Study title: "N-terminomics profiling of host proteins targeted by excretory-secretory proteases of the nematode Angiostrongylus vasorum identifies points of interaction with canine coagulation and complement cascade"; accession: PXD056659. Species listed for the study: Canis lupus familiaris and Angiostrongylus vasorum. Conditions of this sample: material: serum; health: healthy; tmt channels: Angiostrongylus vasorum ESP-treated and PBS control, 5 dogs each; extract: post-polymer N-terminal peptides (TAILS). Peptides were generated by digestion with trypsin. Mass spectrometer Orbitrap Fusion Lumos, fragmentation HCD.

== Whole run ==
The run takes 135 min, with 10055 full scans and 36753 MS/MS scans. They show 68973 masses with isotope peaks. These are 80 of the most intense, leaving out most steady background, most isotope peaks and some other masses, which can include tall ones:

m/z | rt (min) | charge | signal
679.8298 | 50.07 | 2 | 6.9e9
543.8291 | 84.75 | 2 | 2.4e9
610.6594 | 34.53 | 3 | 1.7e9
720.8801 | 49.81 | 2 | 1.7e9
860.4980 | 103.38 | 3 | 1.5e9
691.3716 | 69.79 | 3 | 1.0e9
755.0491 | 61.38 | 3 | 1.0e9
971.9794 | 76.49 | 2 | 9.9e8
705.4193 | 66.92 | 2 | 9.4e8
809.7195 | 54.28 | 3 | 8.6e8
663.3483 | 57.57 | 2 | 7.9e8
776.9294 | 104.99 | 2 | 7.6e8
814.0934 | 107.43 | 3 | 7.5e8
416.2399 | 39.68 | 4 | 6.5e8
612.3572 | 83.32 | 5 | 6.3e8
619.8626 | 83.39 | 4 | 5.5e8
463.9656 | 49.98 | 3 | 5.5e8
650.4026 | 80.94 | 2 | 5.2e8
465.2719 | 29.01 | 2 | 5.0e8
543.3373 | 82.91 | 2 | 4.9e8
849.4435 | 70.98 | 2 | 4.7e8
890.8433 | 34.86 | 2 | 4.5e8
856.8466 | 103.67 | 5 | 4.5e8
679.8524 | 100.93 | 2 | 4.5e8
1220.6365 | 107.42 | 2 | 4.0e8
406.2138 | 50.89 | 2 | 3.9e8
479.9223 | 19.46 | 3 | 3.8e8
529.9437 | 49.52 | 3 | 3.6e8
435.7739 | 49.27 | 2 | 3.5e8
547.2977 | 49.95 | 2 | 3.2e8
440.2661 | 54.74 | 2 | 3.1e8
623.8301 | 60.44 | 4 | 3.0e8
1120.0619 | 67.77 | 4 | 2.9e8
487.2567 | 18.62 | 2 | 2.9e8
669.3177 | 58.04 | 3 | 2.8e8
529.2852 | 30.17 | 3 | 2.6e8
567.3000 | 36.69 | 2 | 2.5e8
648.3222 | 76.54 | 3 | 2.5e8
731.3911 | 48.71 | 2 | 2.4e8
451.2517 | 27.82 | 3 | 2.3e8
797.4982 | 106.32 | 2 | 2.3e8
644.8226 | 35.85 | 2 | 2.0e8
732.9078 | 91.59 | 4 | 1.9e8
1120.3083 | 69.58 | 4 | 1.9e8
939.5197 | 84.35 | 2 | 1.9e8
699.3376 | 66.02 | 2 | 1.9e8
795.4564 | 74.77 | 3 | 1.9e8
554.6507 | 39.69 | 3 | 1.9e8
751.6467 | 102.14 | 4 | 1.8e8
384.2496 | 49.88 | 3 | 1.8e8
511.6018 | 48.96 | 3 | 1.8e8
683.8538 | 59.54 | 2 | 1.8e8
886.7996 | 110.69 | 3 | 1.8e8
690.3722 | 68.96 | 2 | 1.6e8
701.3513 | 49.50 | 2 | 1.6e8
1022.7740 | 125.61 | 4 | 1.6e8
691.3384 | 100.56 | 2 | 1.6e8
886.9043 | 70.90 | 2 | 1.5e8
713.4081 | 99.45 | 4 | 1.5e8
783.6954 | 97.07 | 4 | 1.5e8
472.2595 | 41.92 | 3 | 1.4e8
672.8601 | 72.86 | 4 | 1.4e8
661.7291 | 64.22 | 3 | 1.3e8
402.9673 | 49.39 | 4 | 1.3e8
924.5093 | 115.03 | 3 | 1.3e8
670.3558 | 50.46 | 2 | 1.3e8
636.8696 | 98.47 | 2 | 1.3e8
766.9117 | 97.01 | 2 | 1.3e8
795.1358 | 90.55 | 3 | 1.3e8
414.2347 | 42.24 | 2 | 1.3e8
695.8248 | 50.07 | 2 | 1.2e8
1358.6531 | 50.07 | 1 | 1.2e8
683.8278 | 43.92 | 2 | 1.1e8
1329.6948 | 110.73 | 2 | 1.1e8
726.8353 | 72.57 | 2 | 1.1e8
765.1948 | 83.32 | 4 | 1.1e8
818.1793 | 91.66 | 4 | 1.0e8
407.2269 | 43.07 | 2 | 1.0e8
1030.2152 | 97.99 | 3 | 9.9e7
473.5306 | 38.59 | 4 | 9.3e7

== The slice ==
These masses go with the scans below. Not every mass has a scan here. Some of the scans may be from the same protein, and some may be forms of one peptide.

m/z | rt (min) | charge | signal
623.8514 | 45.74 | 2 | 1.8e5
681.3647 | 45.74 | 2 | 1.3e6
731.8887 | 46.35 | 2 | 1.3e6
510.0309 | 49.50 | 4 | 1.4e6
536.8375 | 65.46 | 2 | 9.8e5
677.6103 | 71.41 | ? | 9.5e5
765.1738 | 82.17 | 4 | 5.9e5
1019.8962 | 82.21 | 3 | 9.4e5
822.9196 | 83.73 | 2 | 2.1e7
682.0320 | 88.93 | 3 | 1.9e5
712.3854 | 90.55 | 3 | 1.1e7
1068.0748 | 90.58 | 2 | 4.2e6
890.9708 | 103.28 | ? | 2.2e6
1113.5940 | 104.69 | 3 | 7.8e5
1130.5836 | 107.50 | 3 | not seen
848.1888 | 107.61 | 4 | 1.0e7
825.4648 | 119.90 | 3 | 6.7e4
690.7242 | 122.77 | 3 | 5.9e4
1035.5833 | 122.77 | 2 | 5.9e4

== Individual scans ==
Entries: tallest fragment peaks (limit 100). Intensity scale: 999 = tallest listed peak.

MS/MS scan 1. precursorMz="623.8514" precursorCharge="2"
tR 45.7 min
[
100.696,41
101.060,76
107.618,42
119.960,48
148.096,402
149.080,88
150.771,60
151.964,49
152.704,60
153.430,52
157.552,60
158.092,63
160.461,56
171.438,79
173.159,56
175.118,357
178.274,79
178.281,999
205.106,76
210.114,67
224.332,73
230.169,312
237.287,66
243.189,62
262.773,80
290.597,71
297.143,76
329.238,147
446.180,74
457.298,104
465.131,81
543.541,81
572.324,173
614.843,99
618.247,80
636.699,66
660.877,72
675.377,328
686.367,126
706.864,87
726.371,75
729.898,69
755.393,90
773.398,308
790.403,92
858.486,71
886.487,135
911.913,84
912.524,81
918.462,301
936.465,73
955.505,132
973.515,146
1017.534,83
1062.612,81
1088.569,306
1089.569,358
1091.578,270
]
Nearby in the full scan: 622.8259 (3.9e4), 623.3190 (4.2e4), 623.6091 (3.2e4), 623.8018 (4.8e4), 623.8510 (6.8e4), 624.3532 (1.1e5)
Assigned peaks:
y1 +R 175.118
y6 675.377
y7 +D 790.403
y8 +Q 918.462
b1 +[TMT6plex]-V 329.238
b2 +Q 457.298
b3 +D 572.324
b4 +N 686.367
b5 +S 773.398
b6 +I 886.487
b7 +S 973.515
y1-NH3 158.092
b5-H2O 755.393
b7-H2O 955.505
a6 858.486
prec-H2O++ 614.843
cleaved tag 230.169
Sequence: [TMT6plex]-VQDNSISVR [very strong]

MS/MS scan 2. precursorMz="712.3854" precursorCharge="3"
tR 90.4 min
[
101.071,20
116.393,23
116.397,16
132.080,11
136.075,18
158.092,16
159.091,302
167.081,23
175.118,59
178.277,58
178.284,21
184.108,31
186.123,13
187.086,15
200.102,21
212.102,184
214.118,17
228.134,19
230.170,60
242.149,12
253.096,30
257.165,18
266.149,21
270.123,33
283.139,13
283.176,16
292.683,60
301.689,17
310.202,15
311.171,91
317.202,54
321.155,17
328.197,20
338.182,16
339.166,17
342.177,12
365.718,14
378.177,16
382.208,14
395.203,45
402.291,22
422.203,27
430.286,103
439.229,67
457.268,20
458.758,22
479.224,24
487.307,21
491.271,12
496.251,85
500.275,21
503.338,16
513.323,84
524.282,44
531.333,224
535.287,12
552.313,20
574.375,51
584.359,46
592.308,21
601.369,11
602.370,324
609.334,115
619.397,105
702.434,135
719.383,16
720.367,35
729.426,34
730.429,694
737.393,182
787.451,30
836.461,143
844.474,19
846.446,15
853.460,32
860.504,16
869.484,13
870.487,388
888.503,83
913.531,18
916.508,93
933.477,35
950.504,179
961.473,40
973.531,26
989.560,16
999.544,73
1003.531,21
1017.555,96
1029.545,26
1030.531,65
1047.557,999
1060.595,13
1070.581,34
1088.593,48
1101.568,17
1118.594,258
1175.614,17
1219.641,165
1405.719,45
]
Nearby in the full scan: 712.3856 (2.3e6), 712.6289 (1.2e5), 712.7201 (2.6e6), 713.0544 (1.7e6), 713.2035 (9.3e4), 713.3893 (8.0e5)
Assigned peaks:
y1 +R 175.118
y2 +Y 338.182
y3 +G 395.203
y4 +T 496.251
y5 +L 609.334
y6 +Q 737.393
y7 +V 836.461
y8 +N 950.504
y9 +P 1047.557
y9++ 524.282
y10 +A 1118.594
y11 +T 1219.641
y12 +W 1405.719
b1 +[TMT6plex]-S 317.202
b2 +L 430.286
b3 +T 531.333
b4 +A 602.370
b5 +Q 730.429
b6 +W 916.508
b7 +T 1017.555
b8 +A 1088.593
y1-NH3 158.092
y2-NH3 321.155
y3-NH3 378.177
y4-NH3 479.224
y5-NH3 592.308
y6-H2O 719.383
y6-NH3 720.367
y8-NH3 933.477
y9-H2O 1029.545
y9-NH3 1030.531
y10-NH3 1101.568
b3-H2O 513.323
b4-H2O 584.359
b7-H2O 999.544
b8-H2O 1070.581
a2 402.291
a3 503.338
a4 574.375
a5 702.434
a7 989.560
a8 1060.595
internal PN-CO 184.108
internal NV-CO 186.123
internal AQ 200.102
internal PN 212.102
internal NV 214.118
internal VQ 228.134
internal QL 242.149
internal APN 283.139
internal PNV 311.171
internal NVQ 342.177
internal APNV 382.208
internal PNVQ 439.229
internal PNVQL 552.313
immonium Q 101.071
immonium Y 136.075
immonium W 159.091
cleaved tag 230.170
Sequence: [TMT6plex]-SLTAQWTAPNVQLTGYR [very strong]

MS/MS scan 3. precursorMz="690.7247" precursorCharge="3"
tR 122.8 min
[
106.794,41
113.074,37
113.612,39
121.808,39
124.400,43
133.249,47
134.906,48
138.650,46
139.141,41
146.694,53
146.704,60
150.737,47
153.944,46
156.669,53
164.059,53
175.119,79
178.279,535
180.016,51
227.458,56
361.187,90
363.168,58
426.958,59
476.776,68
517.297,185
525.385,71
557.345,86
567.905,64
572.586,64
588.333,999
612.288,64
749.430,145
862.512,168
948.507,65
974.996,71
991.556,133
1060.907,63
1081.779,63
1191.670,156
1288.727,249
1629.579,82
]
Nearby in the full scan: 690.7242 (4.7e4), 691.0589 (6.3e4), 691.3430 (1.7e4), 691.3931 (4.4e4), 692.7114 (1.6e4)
Assigned peaks:
y1 +R 175.119
y6 749.430
y7 +L 862.512
y8 +E 991.556
y10 +SI 1191.670
y11 +P 1288.727
b2 +[TMT6plex]-TW 517.297
b3 +A 588.333
b7-H2O 948.507
internal TNF 363.168
Sequence: [TMT6plex]-TWAPPPSIELTNFLVR [very strong]

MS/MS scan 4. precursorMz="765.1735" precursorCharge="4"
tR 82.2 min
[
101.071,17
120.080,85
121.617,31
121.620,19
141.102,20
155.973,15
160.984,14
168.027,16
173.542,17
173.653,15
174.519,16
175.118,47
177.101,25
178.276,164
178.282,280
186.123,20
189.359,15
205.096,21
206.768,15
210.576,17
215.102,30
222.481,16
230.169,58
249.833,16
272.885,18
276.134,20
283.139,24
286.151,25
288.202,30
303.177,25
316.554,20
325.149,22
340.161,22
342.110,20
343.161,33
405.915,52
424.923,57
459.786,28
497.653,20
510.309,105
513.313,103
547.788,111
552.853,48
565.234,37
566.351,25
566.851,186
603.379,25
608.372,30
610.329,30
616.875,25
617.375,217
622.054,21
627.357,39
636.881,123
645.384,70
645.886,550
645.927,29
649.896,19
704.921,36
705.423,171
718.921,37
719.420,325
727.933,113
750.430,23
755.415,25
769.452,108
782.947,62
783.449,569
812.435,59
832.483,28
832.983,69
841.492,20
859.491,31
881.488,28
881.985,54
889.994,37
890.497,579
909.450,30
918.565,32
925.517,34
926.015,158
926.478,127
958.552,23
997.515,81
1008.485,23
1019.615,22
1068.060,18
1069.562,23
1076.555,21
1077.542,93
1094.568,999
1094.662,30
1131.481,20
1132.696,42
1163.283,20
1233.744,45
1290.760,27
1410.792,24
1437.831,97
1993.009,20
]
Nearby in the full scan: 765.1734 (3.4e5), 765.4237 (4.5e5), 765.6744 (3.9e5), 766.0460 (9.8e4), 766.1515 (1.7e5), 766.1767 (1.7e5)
Assigned peaks:
y1 +R 175.118
y2 +Q 303.177
y4 +PI 513.313
y5 +N 627.357
y6 +Q 755.415
y7 +G 812.435
y8 +N 926.478
y9 +A 997.515
y10 +P 1094.568
y10++ 547.788
b4 918.565
b4++ 459.786
b5 +T 1019.615
b5++ 510.309
b6 +I 1132.696
b6++ 566.851
b7 +T 1233.744
b7++ 617.375
b8 +G 1290.760
b8++ 645.886
b9 +F 1437.831
b9++ 719.420
b10++ +Q 783.449
b11++ +V 832.983
b12++ +D 890.497
b13++ +A 926.015
y2-NH3 286.151
y5-NH3 610.329
y8-NH3 909.450
y10-NH3 1077.542
b7-H2O++ 608.372
b8-H2O++ 636.881
b12-H2O++ 881.488
b12-NH3++ 881.985
internal GF-CO 177.101
internal GF 205.096
internal VD 215.102
internal FQ 276.134
internal PAN 283.139
internal QNP 340.161
internal QVD 343.161
immonium Q 101.071
immonium F 120.080
cleaved tag 230.169
Sequence: [TMT6plex]-TK[TMT6plex]TETITGFQVDAIPANGQNPIQR [very strong]

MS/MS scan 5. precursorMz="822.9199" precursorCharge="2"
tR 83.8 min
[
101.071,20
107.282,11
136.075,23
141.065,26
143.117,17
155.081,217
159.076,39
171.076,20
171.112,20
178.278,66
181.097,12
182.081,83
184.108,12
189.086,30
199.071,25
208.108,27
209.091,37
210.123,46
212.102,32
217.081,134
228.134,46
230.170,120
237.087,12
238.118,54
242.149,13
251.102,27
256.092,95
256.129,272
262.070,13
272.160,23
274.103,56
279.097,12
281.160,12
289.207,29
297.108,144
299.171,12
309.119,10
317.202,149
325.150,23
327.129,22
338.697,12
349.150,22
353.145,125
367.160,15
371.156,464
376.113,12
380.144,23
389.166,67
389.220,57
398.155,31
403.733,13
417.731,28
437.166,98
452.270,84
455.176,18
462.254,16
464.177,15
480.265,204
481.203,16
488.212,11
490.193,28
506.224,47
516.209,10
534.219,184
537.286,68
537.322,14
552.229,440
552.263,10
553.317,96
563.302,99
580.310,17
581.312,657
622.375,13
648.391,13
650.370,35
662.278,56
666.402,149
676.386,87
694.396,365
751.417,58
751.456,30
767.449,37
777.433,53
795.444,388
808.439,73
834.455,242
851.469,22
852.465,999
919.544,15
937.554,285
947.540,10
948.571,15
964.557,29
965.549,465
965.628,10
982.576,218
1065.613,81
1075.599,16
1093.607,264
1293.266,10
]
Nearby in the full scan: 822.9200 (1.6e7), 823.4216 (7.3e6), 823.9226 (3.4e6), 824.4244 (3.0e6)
Assigned peaks:
y1 +Y 182.081
y2 +D 297.108
y3 +T 398.155
y4 +G 455.176
y5 +P 552.229
b1 +[TMT6plex]-S 317.202
b2 +Y 480.265
b3 +T 581.312
b4 +I 694.396
b5 +T 795.444
b6 +G 852.465
b7 +L 965.549
b8 +Q 1093.607
y2-H2O 279.097
y3-H2O 380.144
y4-H2O 437.166
y5-H2O 534.219
y6-H2O 662.278
b2-H2O 462.254
b3-H2O 563.302
b4-H2O 676.386
b5-H2O 777.433
b6-H2O 834.455
b7-H2O 947.540
b8-H2O 1075.599
a1 289.207
a2 452.270
a3 553.317
a4 666.402
a5 767.449
a7 937.554
a8 1065.613
internal TG-H2O 141.065
internal GL-CO 143.117
internal PG 155.081
internal TG 159.076
internal GL 171.112
internal TD-CO 189.086
internal TD-H2O 199.071
internal TD 217.081
internal PGT-H2O 238.118
internal LQ 242.149
internal GTD-H2O 256.092
internal PGT 256.129
internal ITG 272.160
internal GTD 274.103
internal GLQ 299.171
internal PGTD 371.156
immonium Q 101.071
immonium Y 136.075
cleaved tag 230.170
Sequence: [TMT6plex]-SYTITGLQPGTDY [very strong]

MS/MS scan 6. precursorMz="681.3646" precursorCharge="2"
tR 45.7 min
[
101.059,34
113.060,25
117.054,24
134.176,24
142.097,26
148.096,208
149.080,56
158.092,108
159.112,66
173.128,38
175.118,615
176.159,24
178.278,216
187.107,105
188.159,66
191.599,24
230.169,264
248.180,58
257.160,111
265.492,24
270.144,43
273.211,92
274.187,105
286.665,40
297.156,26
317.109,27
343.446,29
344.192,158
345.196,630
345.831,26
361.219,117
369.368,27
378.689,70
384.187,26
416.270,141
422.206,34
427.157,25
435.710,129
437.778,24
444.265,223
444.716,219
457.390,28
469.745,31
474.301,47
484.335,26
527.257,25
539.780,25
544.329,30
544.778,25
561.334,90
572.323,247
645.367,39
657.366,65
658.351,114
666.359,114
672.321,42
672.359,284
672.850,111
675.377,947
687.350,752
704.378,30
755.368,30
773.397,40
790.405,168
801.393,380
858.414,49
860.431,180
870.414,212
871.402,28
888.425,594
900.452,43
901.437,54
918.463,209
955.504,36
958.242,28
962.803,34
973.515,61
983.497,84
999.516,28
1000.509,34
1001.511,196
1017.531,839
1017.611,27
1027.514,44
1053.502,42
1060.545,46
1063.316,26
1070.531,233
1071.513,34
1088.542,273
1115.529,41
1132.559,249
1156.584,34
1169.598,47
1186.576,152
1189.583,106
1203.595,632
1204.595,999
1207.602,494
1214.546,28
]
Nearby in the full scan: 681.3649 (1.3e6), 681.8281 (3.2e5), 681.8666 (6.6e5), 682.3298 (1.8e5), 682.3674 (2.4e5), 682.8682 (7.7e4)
Relative to scan 1, this peptide measures about 115.03 Da heavier. The two peak together, so the shorter may have broken off the longer in the ion source. Recurring here: scan 1's y1, y6, y7 and y8. Moved by the same mass: that scan's b1 to 444.265 (b2 here), b2 to 572.323 (b3 here), b3 to 687.350 (b4 here), b4 to 801.393 (b5 here), b5 to 888.425 (b6 here).
Assigned peaks:
y1 +R 175.118
y2 +V 274.187
y3 +S 361.219
y4 +I 474.301
y5 +S 561.334
y6 +N 675.377
y7 +D 790.405
y8 +Q 918.463
y9 +V 1017.531
b1 +[TMT6plex]-D 345.196
b2 +V 444.265
b3 +Q 572.323
b4 +D 687.350
b5 +N 801.393
b6 +S 888.425
b7 +I 1001.511
b8 +S 1088.542
y1-NH3 158.092
y2-NH3 257.160
y3-NH3 344.192
y6-H2O 657.366
y6-NH3 658.351
y8-H2O 900.452
y8-NH3 901.437
y9-H2O 999.516
y9-NH3 1000.509
b6-H2O 870.414
b6-NH3 871.402
b7-H2O 983.497
b8-H2O 1070.531
b8-NH3 1071.513
b9-H2O 1169.598
a2 416.270
a3 544.329
a5 773.397
a6 860.431
a7 973.515
a8 1060.545
prec-H2O++ 672.359
prec-NH3++ 672.850
internal SV-CO 159.112
internal SV 187.107
internal DNS 317.109
cleaved tag 230.169
Sequence: [TMT6plex]-DVQDNSISVR [very strong]

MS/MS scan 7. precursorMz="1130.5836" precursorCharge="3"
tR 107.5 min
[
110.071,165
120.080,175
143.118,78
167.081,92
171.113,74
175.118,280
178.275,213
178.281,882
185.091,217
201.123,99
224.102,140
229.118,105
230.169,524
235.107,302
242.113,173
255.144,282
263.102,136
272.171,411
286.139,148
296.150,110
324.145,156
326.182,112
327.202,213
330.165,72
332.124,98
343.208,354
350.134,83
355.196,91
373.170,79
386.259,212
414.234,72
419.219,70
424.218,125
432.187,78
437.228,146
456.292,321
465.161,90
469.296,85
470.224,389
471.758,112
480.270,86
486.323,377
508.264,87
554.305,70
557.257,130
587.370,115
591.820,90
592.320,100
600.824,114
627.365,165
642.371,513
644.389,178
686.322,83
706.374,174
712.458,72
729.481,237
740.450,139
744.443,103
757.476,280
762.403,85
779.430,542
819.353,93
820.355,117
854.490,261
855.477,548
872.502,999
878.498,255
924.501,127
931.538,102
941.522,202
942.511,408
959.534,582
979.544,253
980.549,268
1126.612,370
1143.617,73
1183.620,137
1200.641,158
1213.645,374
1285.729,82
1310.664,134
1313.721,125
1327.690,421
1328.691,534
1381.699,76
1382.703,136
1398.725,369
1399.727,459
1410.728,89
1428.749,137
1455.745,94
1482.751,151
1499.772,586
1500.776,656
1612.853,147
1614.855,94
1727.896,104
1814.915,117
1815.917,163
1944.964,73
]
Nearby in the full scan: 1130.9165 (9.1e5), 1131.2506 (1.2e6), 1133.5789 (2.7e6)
Assigned peaks:
y1 +R 175.118
y2 +P 272.171
y3 +A 343.208
y4 +I 456.292
y5 +W 642.371
y6 +H 779.430
y7 +V 878.498
y8 +T 979.544
y9 +F 1126.612
y10 +S 1213.645
y11 +N 1327.690
y12 +A 1398.725
y13 +T 1499.772
y14 +I 1612.853
y15 +D 1727.896
y16 +S 1814.915
b2 +QK[TMT6plex] 486.323
b3 +T 587.370
b4 +G 644.389
b5 +L 757.476
b6 +D 872.502
b7 +S 959.534
b7++ 480.270
b9 +PS 1143.617
b10 +G 1200.641
b10++ 600.824
b11 +I 1313.721
b12 +D 1428.749
y2-NH3 255.144
y3-NH3 326.182
y6-NH3 762.403
y11-NH3 1310.664
y12-NH3 1381.699
y13-NH3 1482.751
y17-NH3 1944.964
b2-NH3 469.296
b4-NH3 627.365
b5-NH3 740.450
b6-H2O 854.490
b6-NH3 855.477
b7-H2O 941.522
b7-NH3 942.511
b7-NH3++ 471.758
b10-NH3 1183.620
b10-H2O++ 591.820
b12-H2O 1410.728
a5 729.481
a7 931.538
a11 1285.729
internal GL-CO 143.118
internal SP-H2O 167.081
internal GL 171.113
internal SP 185.091
internal TV 201.123
internal PSG-H2O 224.102
internal LD 229.118
internal FS 235.107
internal PSG 242.113
internal DF 263.102
internal GLD 286.139
internal HW-CO 296.150
internal HW 324.145
internal DIT 330.165
internal DFS-H2O 332.124
internal DFS 350.134
internal PSGI 355.196
internal GLDS 373.170
internal HWI 437.228
internal DFSD 465.161
internal PSGID 470.224
internal HWIA 508.264
immonium H 110.071
immonium F 120.080
cleaved tag 230.169
b10-H2O++ 13C 592.320
y8 13C 980.549
y11 13C 1328.691
y12 13C 1399.727
y13 13C 1500.776
y16 13C 1815.917
Sequence: QK[TMT6plex]TGLDSPSGIDFSDITANSFTVHWIAPR [very strong]

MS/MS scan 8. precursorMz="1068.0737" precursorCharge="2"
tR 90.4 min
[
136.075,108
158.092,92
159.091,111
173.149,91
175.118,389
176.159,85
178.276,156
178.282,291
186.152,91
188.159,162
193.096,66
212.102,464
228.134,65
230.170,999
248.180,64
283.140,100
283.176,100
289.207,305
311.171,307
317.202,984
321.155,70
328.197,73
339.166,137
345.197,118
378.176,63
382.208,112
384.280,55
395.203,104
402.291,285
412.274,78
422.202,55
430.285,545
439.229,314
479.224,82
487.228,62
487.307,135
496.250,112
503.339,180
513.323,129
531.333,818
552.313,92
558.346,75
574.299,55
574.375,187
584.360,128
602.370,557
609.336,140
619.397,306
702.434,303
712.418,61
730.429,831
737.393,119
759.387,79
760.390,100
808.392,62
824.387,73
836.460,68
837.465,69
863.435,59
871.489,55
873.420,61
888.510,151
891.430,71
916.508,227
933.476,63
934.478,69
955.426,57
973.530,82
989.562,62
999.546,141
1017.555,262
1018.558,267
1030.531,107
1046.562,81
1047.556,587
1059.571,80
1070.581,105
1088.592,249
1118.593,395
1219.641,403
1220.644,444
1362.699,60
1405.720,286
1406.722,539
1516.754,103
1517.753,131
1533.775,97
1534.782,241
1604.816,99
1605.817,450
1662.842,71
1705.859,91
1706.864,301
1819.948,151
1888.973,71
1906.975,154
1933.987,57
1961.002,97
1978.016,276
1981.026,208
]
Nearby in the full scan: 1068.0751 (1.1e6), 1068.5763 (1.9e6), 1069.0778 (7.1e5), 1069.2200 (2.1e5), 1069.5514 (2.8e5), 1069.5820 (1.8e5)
Same neutral mass as scan 2, at another charge and at about the same time. The peaks in common include scan 2's y4, y5, y6, y7, y9, y10, y11 and y12.
Assigned peaks:
y1 +R 175.118
y3 +GY 395.203
y4 +T 496.250
y5 +L 609.336
y6 +Q 737.393
y7 +V 836.460
y9 +PN 1047.556
y10 +A 1118.593
y11 +T 1219.641
y12 +W 1405.720
y13 +Q 1533.775
y14 +A 1604.816
y15 +T 1705.859
b1 +[TMT6plex]-S 317.202
b2 +L 430.285
b3 +T 531.333
b4 +A 602.370
b5 +Q 730.429
b6 +W 916.508
b7 +T 1017.555
b8 +A 1088.592
y1-NH3 158.092
y2-NH3 321.155
y3-NH3 378.176
y4-NH3 479.224
y8-NH3 933.476
y9-NH3 1030.531
y13-NH3 1516.754
b2-H2O 412.274
b3-H2O 513.323
b4-H2O 584.360
b5-H2O 712.418
b7-H2O 999.546
b8-H2O 1070.581
a1 289.207
a2 402.291
a3 503.339
a4 574.375
a5 702.434
a6 888.510
a7 989.562
internal PN 212.102
internal VQ 228.134
internal APN 283.140
internal PNV 311.171
internal APNV 382.208
internal PNVQ 439.229
internal TAQW 487.228
internal PNVQL 552.313
immonium Y 136.075
immonium W 159.091
cleaved tag 230.170
y7 13C 837.465
y8-NH3 13C 934.478
b7 13C 1018.558
y11 13C 1220.644
y13-NH3 13C 1517.753
Sequence: [TMT6plex]-SLTAQWTAPNVQLTGYR [very strong]

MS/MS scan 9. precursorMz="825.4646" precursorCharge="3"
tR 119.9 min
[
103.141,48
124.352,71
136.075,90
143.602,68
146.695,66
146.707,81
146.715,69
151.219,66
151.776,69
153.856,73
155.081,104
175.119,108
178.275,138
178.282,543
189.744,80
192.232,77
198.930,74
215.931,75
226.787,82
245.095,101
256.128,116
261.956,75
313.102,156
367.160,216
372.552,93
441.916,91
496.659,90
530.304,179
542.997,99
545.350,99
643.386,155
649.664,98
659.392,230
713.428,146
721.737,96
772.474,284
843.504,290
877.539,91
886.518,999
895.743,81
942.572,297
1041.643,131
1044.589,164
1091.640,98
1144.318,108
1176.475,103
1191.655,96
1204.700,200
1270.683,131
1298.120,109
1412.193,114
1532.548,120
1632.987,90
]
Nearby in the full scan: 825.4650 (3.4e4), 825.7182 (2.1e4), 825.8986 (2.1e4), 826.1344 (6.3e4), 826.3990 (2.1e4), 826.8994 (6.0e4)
Assigned peaks:
y1 +R 175.119
y5 530.304
y6 +I 643.386
y8 +SI 843.504
y9 +V 942.572
y10 +V 1041.643
y11 +Y 1204.700
b3 +[TMT6plex]-TLT 545.350
b4 +N 659.392
b5 +L 772.474
b6 +N 886.518
b10 1270.683
internal PG 155.081
internal PGT 256.128
immonium Y 136.075
Sequence: [TMT6plex]-TLTNLNPGTEYVVSIIALNGR [very strong]

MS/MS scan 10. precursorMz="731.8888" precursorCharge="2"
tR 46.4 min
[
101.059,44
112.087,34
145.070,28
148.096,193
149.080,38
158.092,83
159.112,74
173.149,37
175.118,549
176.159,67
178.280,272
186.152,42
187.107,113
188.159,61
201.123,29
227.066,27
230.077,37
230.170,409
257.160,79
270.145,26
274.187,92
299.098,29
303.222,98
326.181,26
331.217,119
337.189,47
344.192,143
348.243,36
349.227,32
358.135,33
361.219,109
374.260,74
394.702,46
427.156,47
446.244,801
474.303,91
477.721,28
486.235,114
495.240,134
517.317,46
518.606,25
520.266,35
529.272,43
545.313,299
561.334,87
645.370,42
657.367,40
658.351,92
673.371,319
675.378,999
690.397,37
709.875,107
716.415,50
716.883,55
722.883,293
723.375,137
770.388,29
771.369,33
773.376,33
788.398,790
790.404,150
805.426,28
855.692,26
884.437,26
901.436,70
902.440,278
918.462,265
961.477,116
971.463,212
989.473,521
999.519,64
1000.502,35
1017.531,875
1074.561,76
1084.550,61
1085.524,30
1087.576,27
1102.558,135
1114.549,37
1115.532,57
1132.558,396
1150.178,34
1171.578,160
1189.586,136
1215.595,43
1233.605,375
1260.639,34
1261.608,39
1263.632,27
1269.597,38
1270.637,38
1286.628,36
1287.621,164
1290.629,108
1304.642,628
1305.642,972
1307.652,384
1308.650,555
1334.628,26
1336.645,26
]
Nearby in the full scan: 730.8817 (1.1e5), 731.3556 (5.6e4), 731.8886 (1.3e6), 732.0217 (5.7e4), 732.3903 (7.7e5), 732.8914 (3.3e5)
Relative to scan 6, the neutral mass is about 101.05 Da heavier. The peaks in common include scan 6's y2, y3, y4, y5, y6, y7, y8 and y9. Moved by the same mass: scan 6's b1 to 446.244 (b2 here), b2 to 545.313 (b3 here), b3 to 673.371 (b4 here), b4 to 788.398 (b5 here), b5 to 902.440 (b6 here).
Assigned peaks:
y1 +R 175.118
y2 +V 274.187
y3 +S 361.219
y4 +I 474.303
y5 +S 561.334
y6 +N 675.378
y7 +D 790.404
y8 +Q 918.462
y9 +V 1017.531
y10 +D 1132.558
b1 +[TMT6plex]-T 331.217
b2 +D 446.244
b3 +V 545.313
b4 +Q 673.371
b5 +D 788.398
b6 +N 902.440
b7 +S 989.473
b8 +I 1102.558
b9 +S 1189.586
y1-NH3 158.092
y2-NH3 257.160
y3-NH3 344.192
y6-H2O 657.367
y6-NH3 658.351
y7-NH3 773.376
y8-NH3 901.436
y9-H2O 999.519
y9-NH3 1000.502
y10-H2O 1114.549
y10-NH3 1115.532
b5-H2O 770.388
b5-NH3 771.369
b6-H2O 884.437
b7-H2O 971.463
b8-H2O 1084.550
b8-NH3 1085.524
b9-H2O 1171.578
b10-H2O 1270.637
a1 303.222
a3 517.317
a7 961.477
a8 1074.561
prec-H2O++ 722.883
prec-NH3++ 723.375
internal SV-CO 159.112
internal SV 187.107
internal SI 201.123
internal DN 230.077
internal QDN 358.135
immonium R-NH3 112.087
cleaved tag 230.170
Sequence: [TMT6plex]-TDVQDNSISVR [very strong]

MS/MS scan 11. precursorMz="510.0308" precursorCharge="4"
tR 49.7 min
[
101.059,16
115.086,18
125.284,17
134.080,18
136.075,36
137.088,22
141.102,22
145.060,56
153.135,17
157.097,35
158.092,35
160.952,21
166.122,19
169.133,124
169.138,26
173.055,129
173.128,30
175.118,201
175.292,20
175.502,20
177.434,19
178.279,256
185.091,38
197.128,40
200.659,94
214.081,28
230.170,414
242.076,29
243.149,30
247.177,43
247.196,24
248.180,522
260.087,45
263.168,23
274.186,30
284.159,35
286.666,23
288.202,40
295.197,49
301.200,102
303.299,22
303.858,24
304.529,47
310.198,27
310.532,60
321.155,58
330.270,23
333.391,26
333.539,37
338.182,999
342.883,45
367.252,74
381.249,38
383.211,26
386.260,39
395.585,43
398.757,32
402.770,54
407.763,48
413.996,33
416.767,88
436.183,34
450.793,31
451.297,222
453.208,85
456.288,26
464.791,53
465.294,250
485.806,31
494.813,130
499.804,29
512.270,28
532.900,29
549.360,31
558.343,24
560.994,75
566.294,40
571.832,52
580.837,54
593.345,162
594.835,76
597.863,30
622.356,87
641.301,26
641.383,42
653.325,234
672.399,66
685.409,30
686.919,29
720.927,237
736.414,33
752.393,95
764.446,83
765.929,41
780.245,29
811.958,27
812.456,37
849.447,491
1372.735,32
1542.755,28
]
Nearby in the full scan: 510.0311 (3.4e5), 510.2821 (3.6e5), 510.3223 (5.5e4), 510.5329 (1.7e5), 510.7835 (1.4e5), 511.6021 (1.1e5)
Assigned peaks:
y1 +R 175.118
y2 +Y 338.182
y3 +D 453.208
y4 +I 566.294
y5 +S 653.325
y6 +V 752.393
y7 +P 849.447
b8++ 594.835
b11++ +PVS 736.414
y1-NH3 158.092
y2-NH3 321.155
y3-NH3 436.183
y12-H2O++ 765.929
internal PVS 284.159
internal PVSID 512.270
immonium Y 136.075
cleaved tag 230.170
Sequence: [TMT6plex]-GDSPASSK[TMT6plex]PVSIDYR [very strong]

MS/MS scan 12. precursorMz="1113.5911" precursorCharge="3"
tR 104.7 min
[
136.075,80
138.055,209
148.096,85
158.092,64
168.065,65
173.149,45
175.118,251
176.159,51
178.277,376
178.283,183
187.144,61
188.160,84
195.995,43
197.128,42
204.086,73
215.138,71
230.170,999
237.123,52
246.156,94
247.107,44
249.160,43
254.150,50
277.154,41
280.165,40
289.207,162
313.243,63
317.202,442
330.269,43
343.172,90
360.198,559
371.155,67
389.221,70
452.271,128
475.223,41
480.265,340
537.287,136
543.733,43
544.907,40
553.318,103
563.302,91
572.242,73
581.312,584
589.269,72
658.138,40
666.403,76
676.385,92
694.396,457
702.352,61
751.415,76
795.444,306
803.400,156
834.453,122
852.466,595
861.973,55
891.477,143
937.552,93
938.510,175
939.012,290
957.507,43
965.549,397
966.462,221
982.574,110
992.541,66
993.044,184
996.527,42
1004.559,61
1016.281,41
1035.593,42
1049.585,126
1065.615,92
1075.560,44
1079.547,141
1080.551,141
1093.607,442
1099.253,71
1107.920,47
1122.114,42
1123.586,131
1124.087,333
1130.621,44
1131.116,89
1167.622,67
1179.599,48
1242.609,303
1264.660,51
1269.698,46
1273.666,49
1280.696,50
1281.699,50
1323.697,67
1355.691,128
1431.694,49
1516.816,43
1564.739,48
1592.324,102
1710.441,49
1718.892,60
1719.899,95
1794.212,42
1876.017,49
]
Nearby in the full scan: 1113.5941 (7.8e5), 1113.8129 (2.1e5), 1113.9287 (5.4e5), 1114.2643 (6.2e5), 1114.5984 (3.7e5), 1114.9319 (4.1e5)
Relative to scan 5, the neutral mass is about 1693.93 Da heavier. Recurring here: that scan's b1, b2, b3, b4, b5, b6, b7 and b8. Moved by the same mass: that scan's y1 to 1876.017 (y13 here).
Assigned peaks:
y1 +R 175.118
y2 +A 246.156
y3 +N 360.198
y4 +D 475.223
y5 +N 589.269
y6 +L 702.352
y7 +T 803.400
y8 +Y 966.462
y9 +L 1079.547
y10 +Y 1242.609
y11 +I 1355.691
y13 +YK[TMT6plex] 1876.017
y13++ 938.510
y17++ 1123.586
b1 +[TMT6plex]-S 317.202
b2 +Y 480.265
b3 +T 581.312
b4 +I 694.396
b5 +T 795.444
b6 +G 852.466
b7 +L 965.549
b8 +Q 1093.607
b14++ 992.541
b16++ +IY 1130.621
y1-NH3 158.092
y3-NH3 343.172
y5-NH3 572.242
b3-H2O 563.302
b4-H2O 676.385
b6-H2O 834.453
a1 289.207
a2 452.271
a3 553.318
a4 666.403
a7 937.552
a8 1065.615
prec-NH3+++ 1107.920
internal TI-CO 187.144
internal TI-H2O 197.128
internal TI 215.138
internal IY-CO 249.160
internal IY 277.154
internal PGTD 371.155
internal PGTDYK[TMT6plex] 891.477
immonium Y 136.075
cleaved tag 230.170
y13++ 13C 939.012
y9 13C 1080.551
y17++ 13C 1124.087
b16++ 13C 1131.116
Sequence: [TMT6plex]-SYTITGLQPGTDYK[TMT6plex]IYLYTLNDNAR [very strong]

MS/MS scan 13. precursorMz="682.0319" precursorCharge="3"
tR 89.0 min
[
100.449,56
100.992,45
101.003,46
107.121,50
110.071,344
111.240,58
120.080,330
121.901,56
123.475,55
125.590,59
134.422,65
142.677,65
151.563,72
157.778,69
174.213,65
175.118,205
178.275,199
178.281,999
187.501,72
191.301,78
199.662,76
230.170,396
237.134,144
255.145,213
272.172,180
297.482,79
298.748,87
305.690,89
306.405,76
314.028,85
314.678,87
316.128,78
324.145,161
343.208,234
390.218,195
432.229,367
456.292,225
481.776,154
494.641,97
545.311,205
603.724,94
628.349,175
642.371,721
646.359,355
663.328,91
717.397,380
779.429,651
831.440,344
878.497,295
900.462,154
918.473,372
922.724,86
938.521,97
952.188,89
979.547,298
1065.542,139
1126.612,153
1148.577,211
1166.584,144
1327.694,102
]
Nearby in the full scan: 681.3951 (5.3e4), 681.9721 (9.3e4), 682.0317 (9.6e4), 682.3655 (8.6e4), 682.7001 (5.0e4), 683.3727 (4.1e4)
Relative to scan 7, this peptide measures about 1345.66 Da lighter. Shared peaks include that scan's y3, y4, y5, y6, y7, y8, y9 and y11.
Assigned peaks:
y1 +R 175.118
y2 +P 272.172
y3 +A 343.208
y4 +I 456.292
y5 +W 642.371
y6 +H 779.429
y6++ 390.218
y7 +V 878.497
y8 +T 979.547
y9 +F 1126.612
y11 +NS 1327.694
b2 +[TMT6plex]-SD 432.229
b3 +I 545.311
b4 +T 646.359
b5 +A 717.397
b6 +N 831.440
b7 +S 918.473
b8 +F 1065.542
b9 +T 1166.584
y2-NH3 255.145
b4-H2O 628.349
b7-H2O 900.462
b9-H2O 1148.577
internal VH 237.134
internal HW 324.145
immonium H 110.071
immonium F 120.080
cleaved tag 230.170
Sequence: [TMT6plex]-SDITANSFTVHWIAPR [very strong]

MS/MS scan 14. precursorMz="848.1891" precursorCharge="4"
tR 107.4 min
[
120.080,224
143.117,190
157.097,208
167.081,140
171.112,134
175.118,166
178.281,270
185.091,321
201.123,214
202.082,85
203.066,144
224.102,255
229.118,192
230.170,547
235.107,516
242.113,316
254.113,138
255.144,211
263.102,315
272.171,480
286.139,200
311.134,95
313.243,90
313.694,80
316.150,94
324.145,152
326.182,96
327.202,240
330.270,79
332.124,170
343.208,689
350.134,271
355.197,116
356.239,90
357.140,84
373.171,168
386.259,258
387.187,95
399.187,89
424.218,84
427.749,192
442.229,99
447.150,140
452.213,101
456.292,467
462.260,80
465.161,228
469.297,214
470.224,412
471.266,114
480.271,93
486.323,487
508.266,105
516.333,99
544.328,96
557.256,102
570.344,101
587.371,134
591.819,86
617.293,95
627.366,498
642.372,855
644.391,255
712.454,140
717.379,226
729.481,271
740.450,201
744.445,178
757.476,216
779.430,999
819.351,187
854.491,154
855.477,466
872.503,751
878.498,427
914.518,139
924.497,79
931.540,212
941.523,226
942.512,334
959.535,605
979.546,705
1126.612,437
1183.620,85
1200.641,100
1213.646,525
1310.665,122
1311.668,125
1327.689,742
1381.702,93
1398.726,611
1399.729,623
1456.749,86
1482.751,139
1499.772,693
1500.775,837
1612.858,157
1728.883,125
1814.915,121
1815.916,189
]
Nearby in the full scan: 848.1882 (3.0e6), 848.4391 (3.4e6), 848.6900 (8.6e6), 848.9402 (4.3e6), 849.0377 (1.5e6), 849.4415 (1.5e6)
Same neutral mass as scan 7, at another charge and at about the same time. Shared peaks include scan 7's y8, y9, y10, y11, y12, y13, y14 and y16.
Assigned peaks:
y1 +R 175.118
y2 +P 272.171
y3 +A 343.208
y4 +I 456.292
y5 +W 642.372
y6 +H 779.430
y7 +V 878.498
y8 +T 979.546
y9 +F 1126.612
y10 +S 1213.646
y11 +N 1327.689
y12 +A 1398.726
y13 +T 1499.772
y14 +I 1612.858
y16 +SD 1814.915
b2 +QK[TMT6plex] 486.323
b3 +T 587.371
b4 +G 644.391
b5 +L 757.476
b6 +D 872.503
b7 +S 959.535
b7++ 480.271
b10 +PSG 1200.641
y2-NH3 255.144
y3-NH3 326.182
y11-NH3 1310.665
y12-NH3 1381.702
y13-NH3 1482.751
b2-NH3 469.297
b3-NH3 570.344
b4-NH3 627.366
b4-H2O++ 313.694
b5-NH3 740.450
b6-H2O 854.491
b6-NH3 855.477
b6-H2O++ 427.749
b7-H2O 941.523
b7-NH3 942.512
b7-H2O++ 471.266
b10-NH3 1183.620
b10-H2O++ 591.819
a5 729.481
a7 931.540
internal GL-CO 143.117
internal SP-CO 157.097
internal SP-H2O 167.081
internal GL 171.112
internal SP 185.091
internal TV 201.123
internal NS 202.082
internal DS 203.066
internal PSG-H2O 224.102
internal LD 229.118
internal FS 235.107
internal PSG 242.113
internal DF 263.102
internal GLD 286.139
internal LDS 316.150
internal HW 324.145
internal DFS-H2O 332.124
internal DFS 350.134
internal PSGI 355.197
internal GLDS 373.171
internal TGLD 387.187
internal DFSD 465.161
internal PSGID 470.224
internal HWIA 508.266
internal K[TMT6plex]TG 516.333
internal PSGIDF 617.293
immonium F 120.080
cleaved tag 230.170
y11-NH3 13C 1311.668
y12 13C 1399.729
y13 13C 1500.775
y16 13C 1815.916
Sequence: QK[TMT6plex]TGLDSPSGIDFSDITANSFTVHWIAPR [very strong]

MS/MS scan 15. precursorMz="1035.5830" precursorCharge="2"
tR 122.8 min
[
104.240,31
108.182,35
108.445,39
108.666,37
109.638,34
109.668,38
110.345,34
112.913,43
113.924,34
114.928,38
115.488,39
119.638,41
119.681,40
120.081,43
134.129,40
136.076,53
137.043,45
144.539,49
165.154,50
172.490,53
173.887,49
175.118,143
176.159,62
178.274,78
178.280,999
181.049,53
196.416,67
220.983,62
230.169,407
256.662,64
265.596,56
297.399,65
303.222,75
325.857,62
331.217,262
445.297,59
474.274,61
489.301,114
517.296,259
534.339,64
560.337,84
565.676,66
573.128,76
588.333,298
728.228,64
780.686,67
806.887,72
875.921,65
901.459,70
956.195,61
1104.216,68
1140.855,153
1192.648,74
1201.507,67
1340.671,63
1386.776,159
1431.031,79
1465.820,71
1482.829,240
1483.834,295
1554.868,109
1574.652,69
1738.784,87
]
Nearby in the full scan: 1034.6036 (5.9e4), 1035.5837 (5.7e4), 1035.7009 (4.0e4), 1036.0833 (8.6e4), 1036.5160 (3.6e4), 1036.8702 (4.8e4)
The same neutral mass as scan 3, in a different charge state and at about the same time. The peaks in common include scan 3's b2, b3 and y1.
Assigned peaks:
y1 +R 175.118
y4 +FLV 534.339
y13 1482.829
b1 +[TMT6plex]-T 331.217
b2 +W 517.296
b3 +A 588.333
a1 303.222
a2 489.301
a3 560.337
internal NFLV 474.274
immonium F 120.081
cleaved tag 230.169
y13 13C 1483.834
Sequence: [TMT6plex]-TWAPPPSIELTNFLVR [moderate]

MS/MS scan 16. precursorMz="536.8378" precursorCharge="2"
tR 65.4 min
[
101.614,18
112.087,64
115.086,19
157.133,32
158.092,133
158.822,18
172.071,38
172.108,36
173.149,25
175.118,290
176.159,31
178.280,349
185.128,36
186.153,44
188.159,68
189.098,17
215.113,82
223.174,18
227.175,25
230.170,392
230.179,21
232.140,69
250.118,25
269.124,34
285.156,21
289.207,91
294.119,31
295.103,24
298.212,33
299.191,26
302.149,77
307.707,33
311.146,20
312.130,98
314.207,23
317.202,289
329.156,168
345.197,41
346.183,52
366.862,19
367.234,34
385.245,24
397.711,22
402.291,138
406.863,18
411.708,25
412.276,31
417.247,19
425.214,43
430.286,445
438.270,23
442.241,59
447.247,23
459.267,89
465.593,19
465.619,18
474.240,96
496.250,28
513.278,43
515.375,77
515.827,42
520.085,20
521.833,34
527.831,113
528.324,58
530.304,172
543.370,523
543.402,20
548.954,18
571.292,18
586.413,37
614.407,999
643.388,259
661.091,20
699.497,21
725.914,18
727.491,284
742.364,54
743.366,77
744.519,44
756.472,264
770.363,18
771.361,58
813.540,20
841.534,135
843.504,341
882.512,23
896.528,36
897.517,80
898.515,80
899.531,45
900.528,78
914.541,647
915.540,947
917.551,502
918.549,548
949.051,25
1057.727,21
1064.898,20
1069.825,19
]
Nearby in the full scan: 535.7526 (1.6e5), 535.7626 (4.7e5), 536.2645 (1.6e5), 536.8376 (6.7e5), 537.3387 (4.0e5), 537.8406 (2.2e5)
Compared with scan 9, the neutral mass is about 1401.71 Da lighter. Shared peaks include scan 9's y1, y5 and y6.
Assigned peaks:
y1 +R 175.118
y2 +G 232.140
y3 +N 346.183
y4 +L 459.267
y5 +A 530.304
y6 +I 643.388
y7 +I 756.472
b1 +[TMT6plex]-S 317.202
b2 +I 430.286
b3 +I 543.370
b4 +A 614.407
b5 +L 727.491
b6 +N 841.534
y1-NH3 158.092
y2-NH3 215.113
y3-NH3 329.156
y4-NH3 442.241
y5-NH3 513.278
b2-H2O 412.276
a1 289.207
a2 402.291
a3 515.375
a4 586.413
a5 699.497
a6 813.540
prec-H2O++ 527.831
prec-NH3++ 528.324
internal IA-CO 157.133
internal NG 172.071
internal IA 185.128
internal II 227.175
internal LNG 285.156
internal IIA 298.212
immonium R-NH3 112.087
cleaved tag 230.170
Sequence: [TMT6plex]-SIIALNGR [very strong]

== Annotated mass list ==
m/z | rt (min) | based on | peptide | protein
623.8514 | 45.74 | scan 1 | [TMT6plex]-VQDNSISVR | FN1
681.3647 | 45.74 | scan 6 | [TMT6plex]-DVQDNSISVR | FN1
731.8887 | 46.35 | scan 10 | [TMT6plex]-TDVQDNSISVR | FN1
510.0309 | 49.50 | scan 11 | [TMT6plex]-GDSPASSK[TMT6plex]PVSIDYR | FN1
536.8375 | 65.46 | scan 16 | [TMT6plex]-SIIALNGR | FN1
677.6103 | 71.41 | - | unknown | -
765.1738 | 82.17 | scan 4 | [TMT6plex]-TK[TMT6plex]TETITGFQVDAIPANGQNPIQR | FN1
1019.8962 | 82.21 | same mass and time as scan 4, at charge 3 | [TMT6plex]-TK[TMT6plex]TETITGFQVDAIPANGQNPIQR | FN1
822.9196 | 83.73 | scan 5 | [TMT6plex]-SYTITGLQPGTDY | FN1
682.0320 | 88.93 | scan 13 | [TMT6plex]-SDITANSFTVHWIAPR | FN1
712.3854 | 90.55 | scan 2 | [TMT6plex]-SLTAQWTAPNVQLTGYR | FN1
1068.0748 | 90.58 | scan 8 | [TMT6plex]-SLTAQWTAPNVQLTGYR | FN1
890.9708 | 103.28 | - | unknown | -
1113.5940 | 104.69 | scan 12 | [TMT6plex]-SYTITGLQPGTDYK[TMT6plex]IYLYTLNDNAR | FN1
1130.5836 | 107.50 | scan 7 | QK[TMT6plex]TGLDSPSGIDFSDITANSFTVHWIAPR | FN1
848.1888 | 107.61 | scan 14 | QK[TMT6plex]TGLDSPSGIDFSDITANSFTVHWIAPR | FN1
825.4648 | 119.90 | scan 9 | [TMT6plex]-TLTNLNPGTEYVVSIIALNGR | FN1
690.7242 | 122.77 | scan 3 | [TMT6plex]-TWAPPPSIELTNFLVR | FN1
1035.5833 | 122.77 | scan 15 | [TMT6plex]-TWAPPPSIELTNFLVR (uncertain) | FN1, if the peptide is right

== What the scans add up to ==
- Scans 1, 2, 3, 4, 5, 6, 7, 8, 9, 10, 11, 12, 13, 14 and 16: 13 peptides of Fibronectin (FN1, Q28275, Canis lupus). These scans cover residues 1341-1356, 1409-1437, 1469-1489, 1566-1580, 1590-1600, 1686-1702, 1785-1808 and 1816-1840 of its 2208 residues. Scan 15 may belong here too.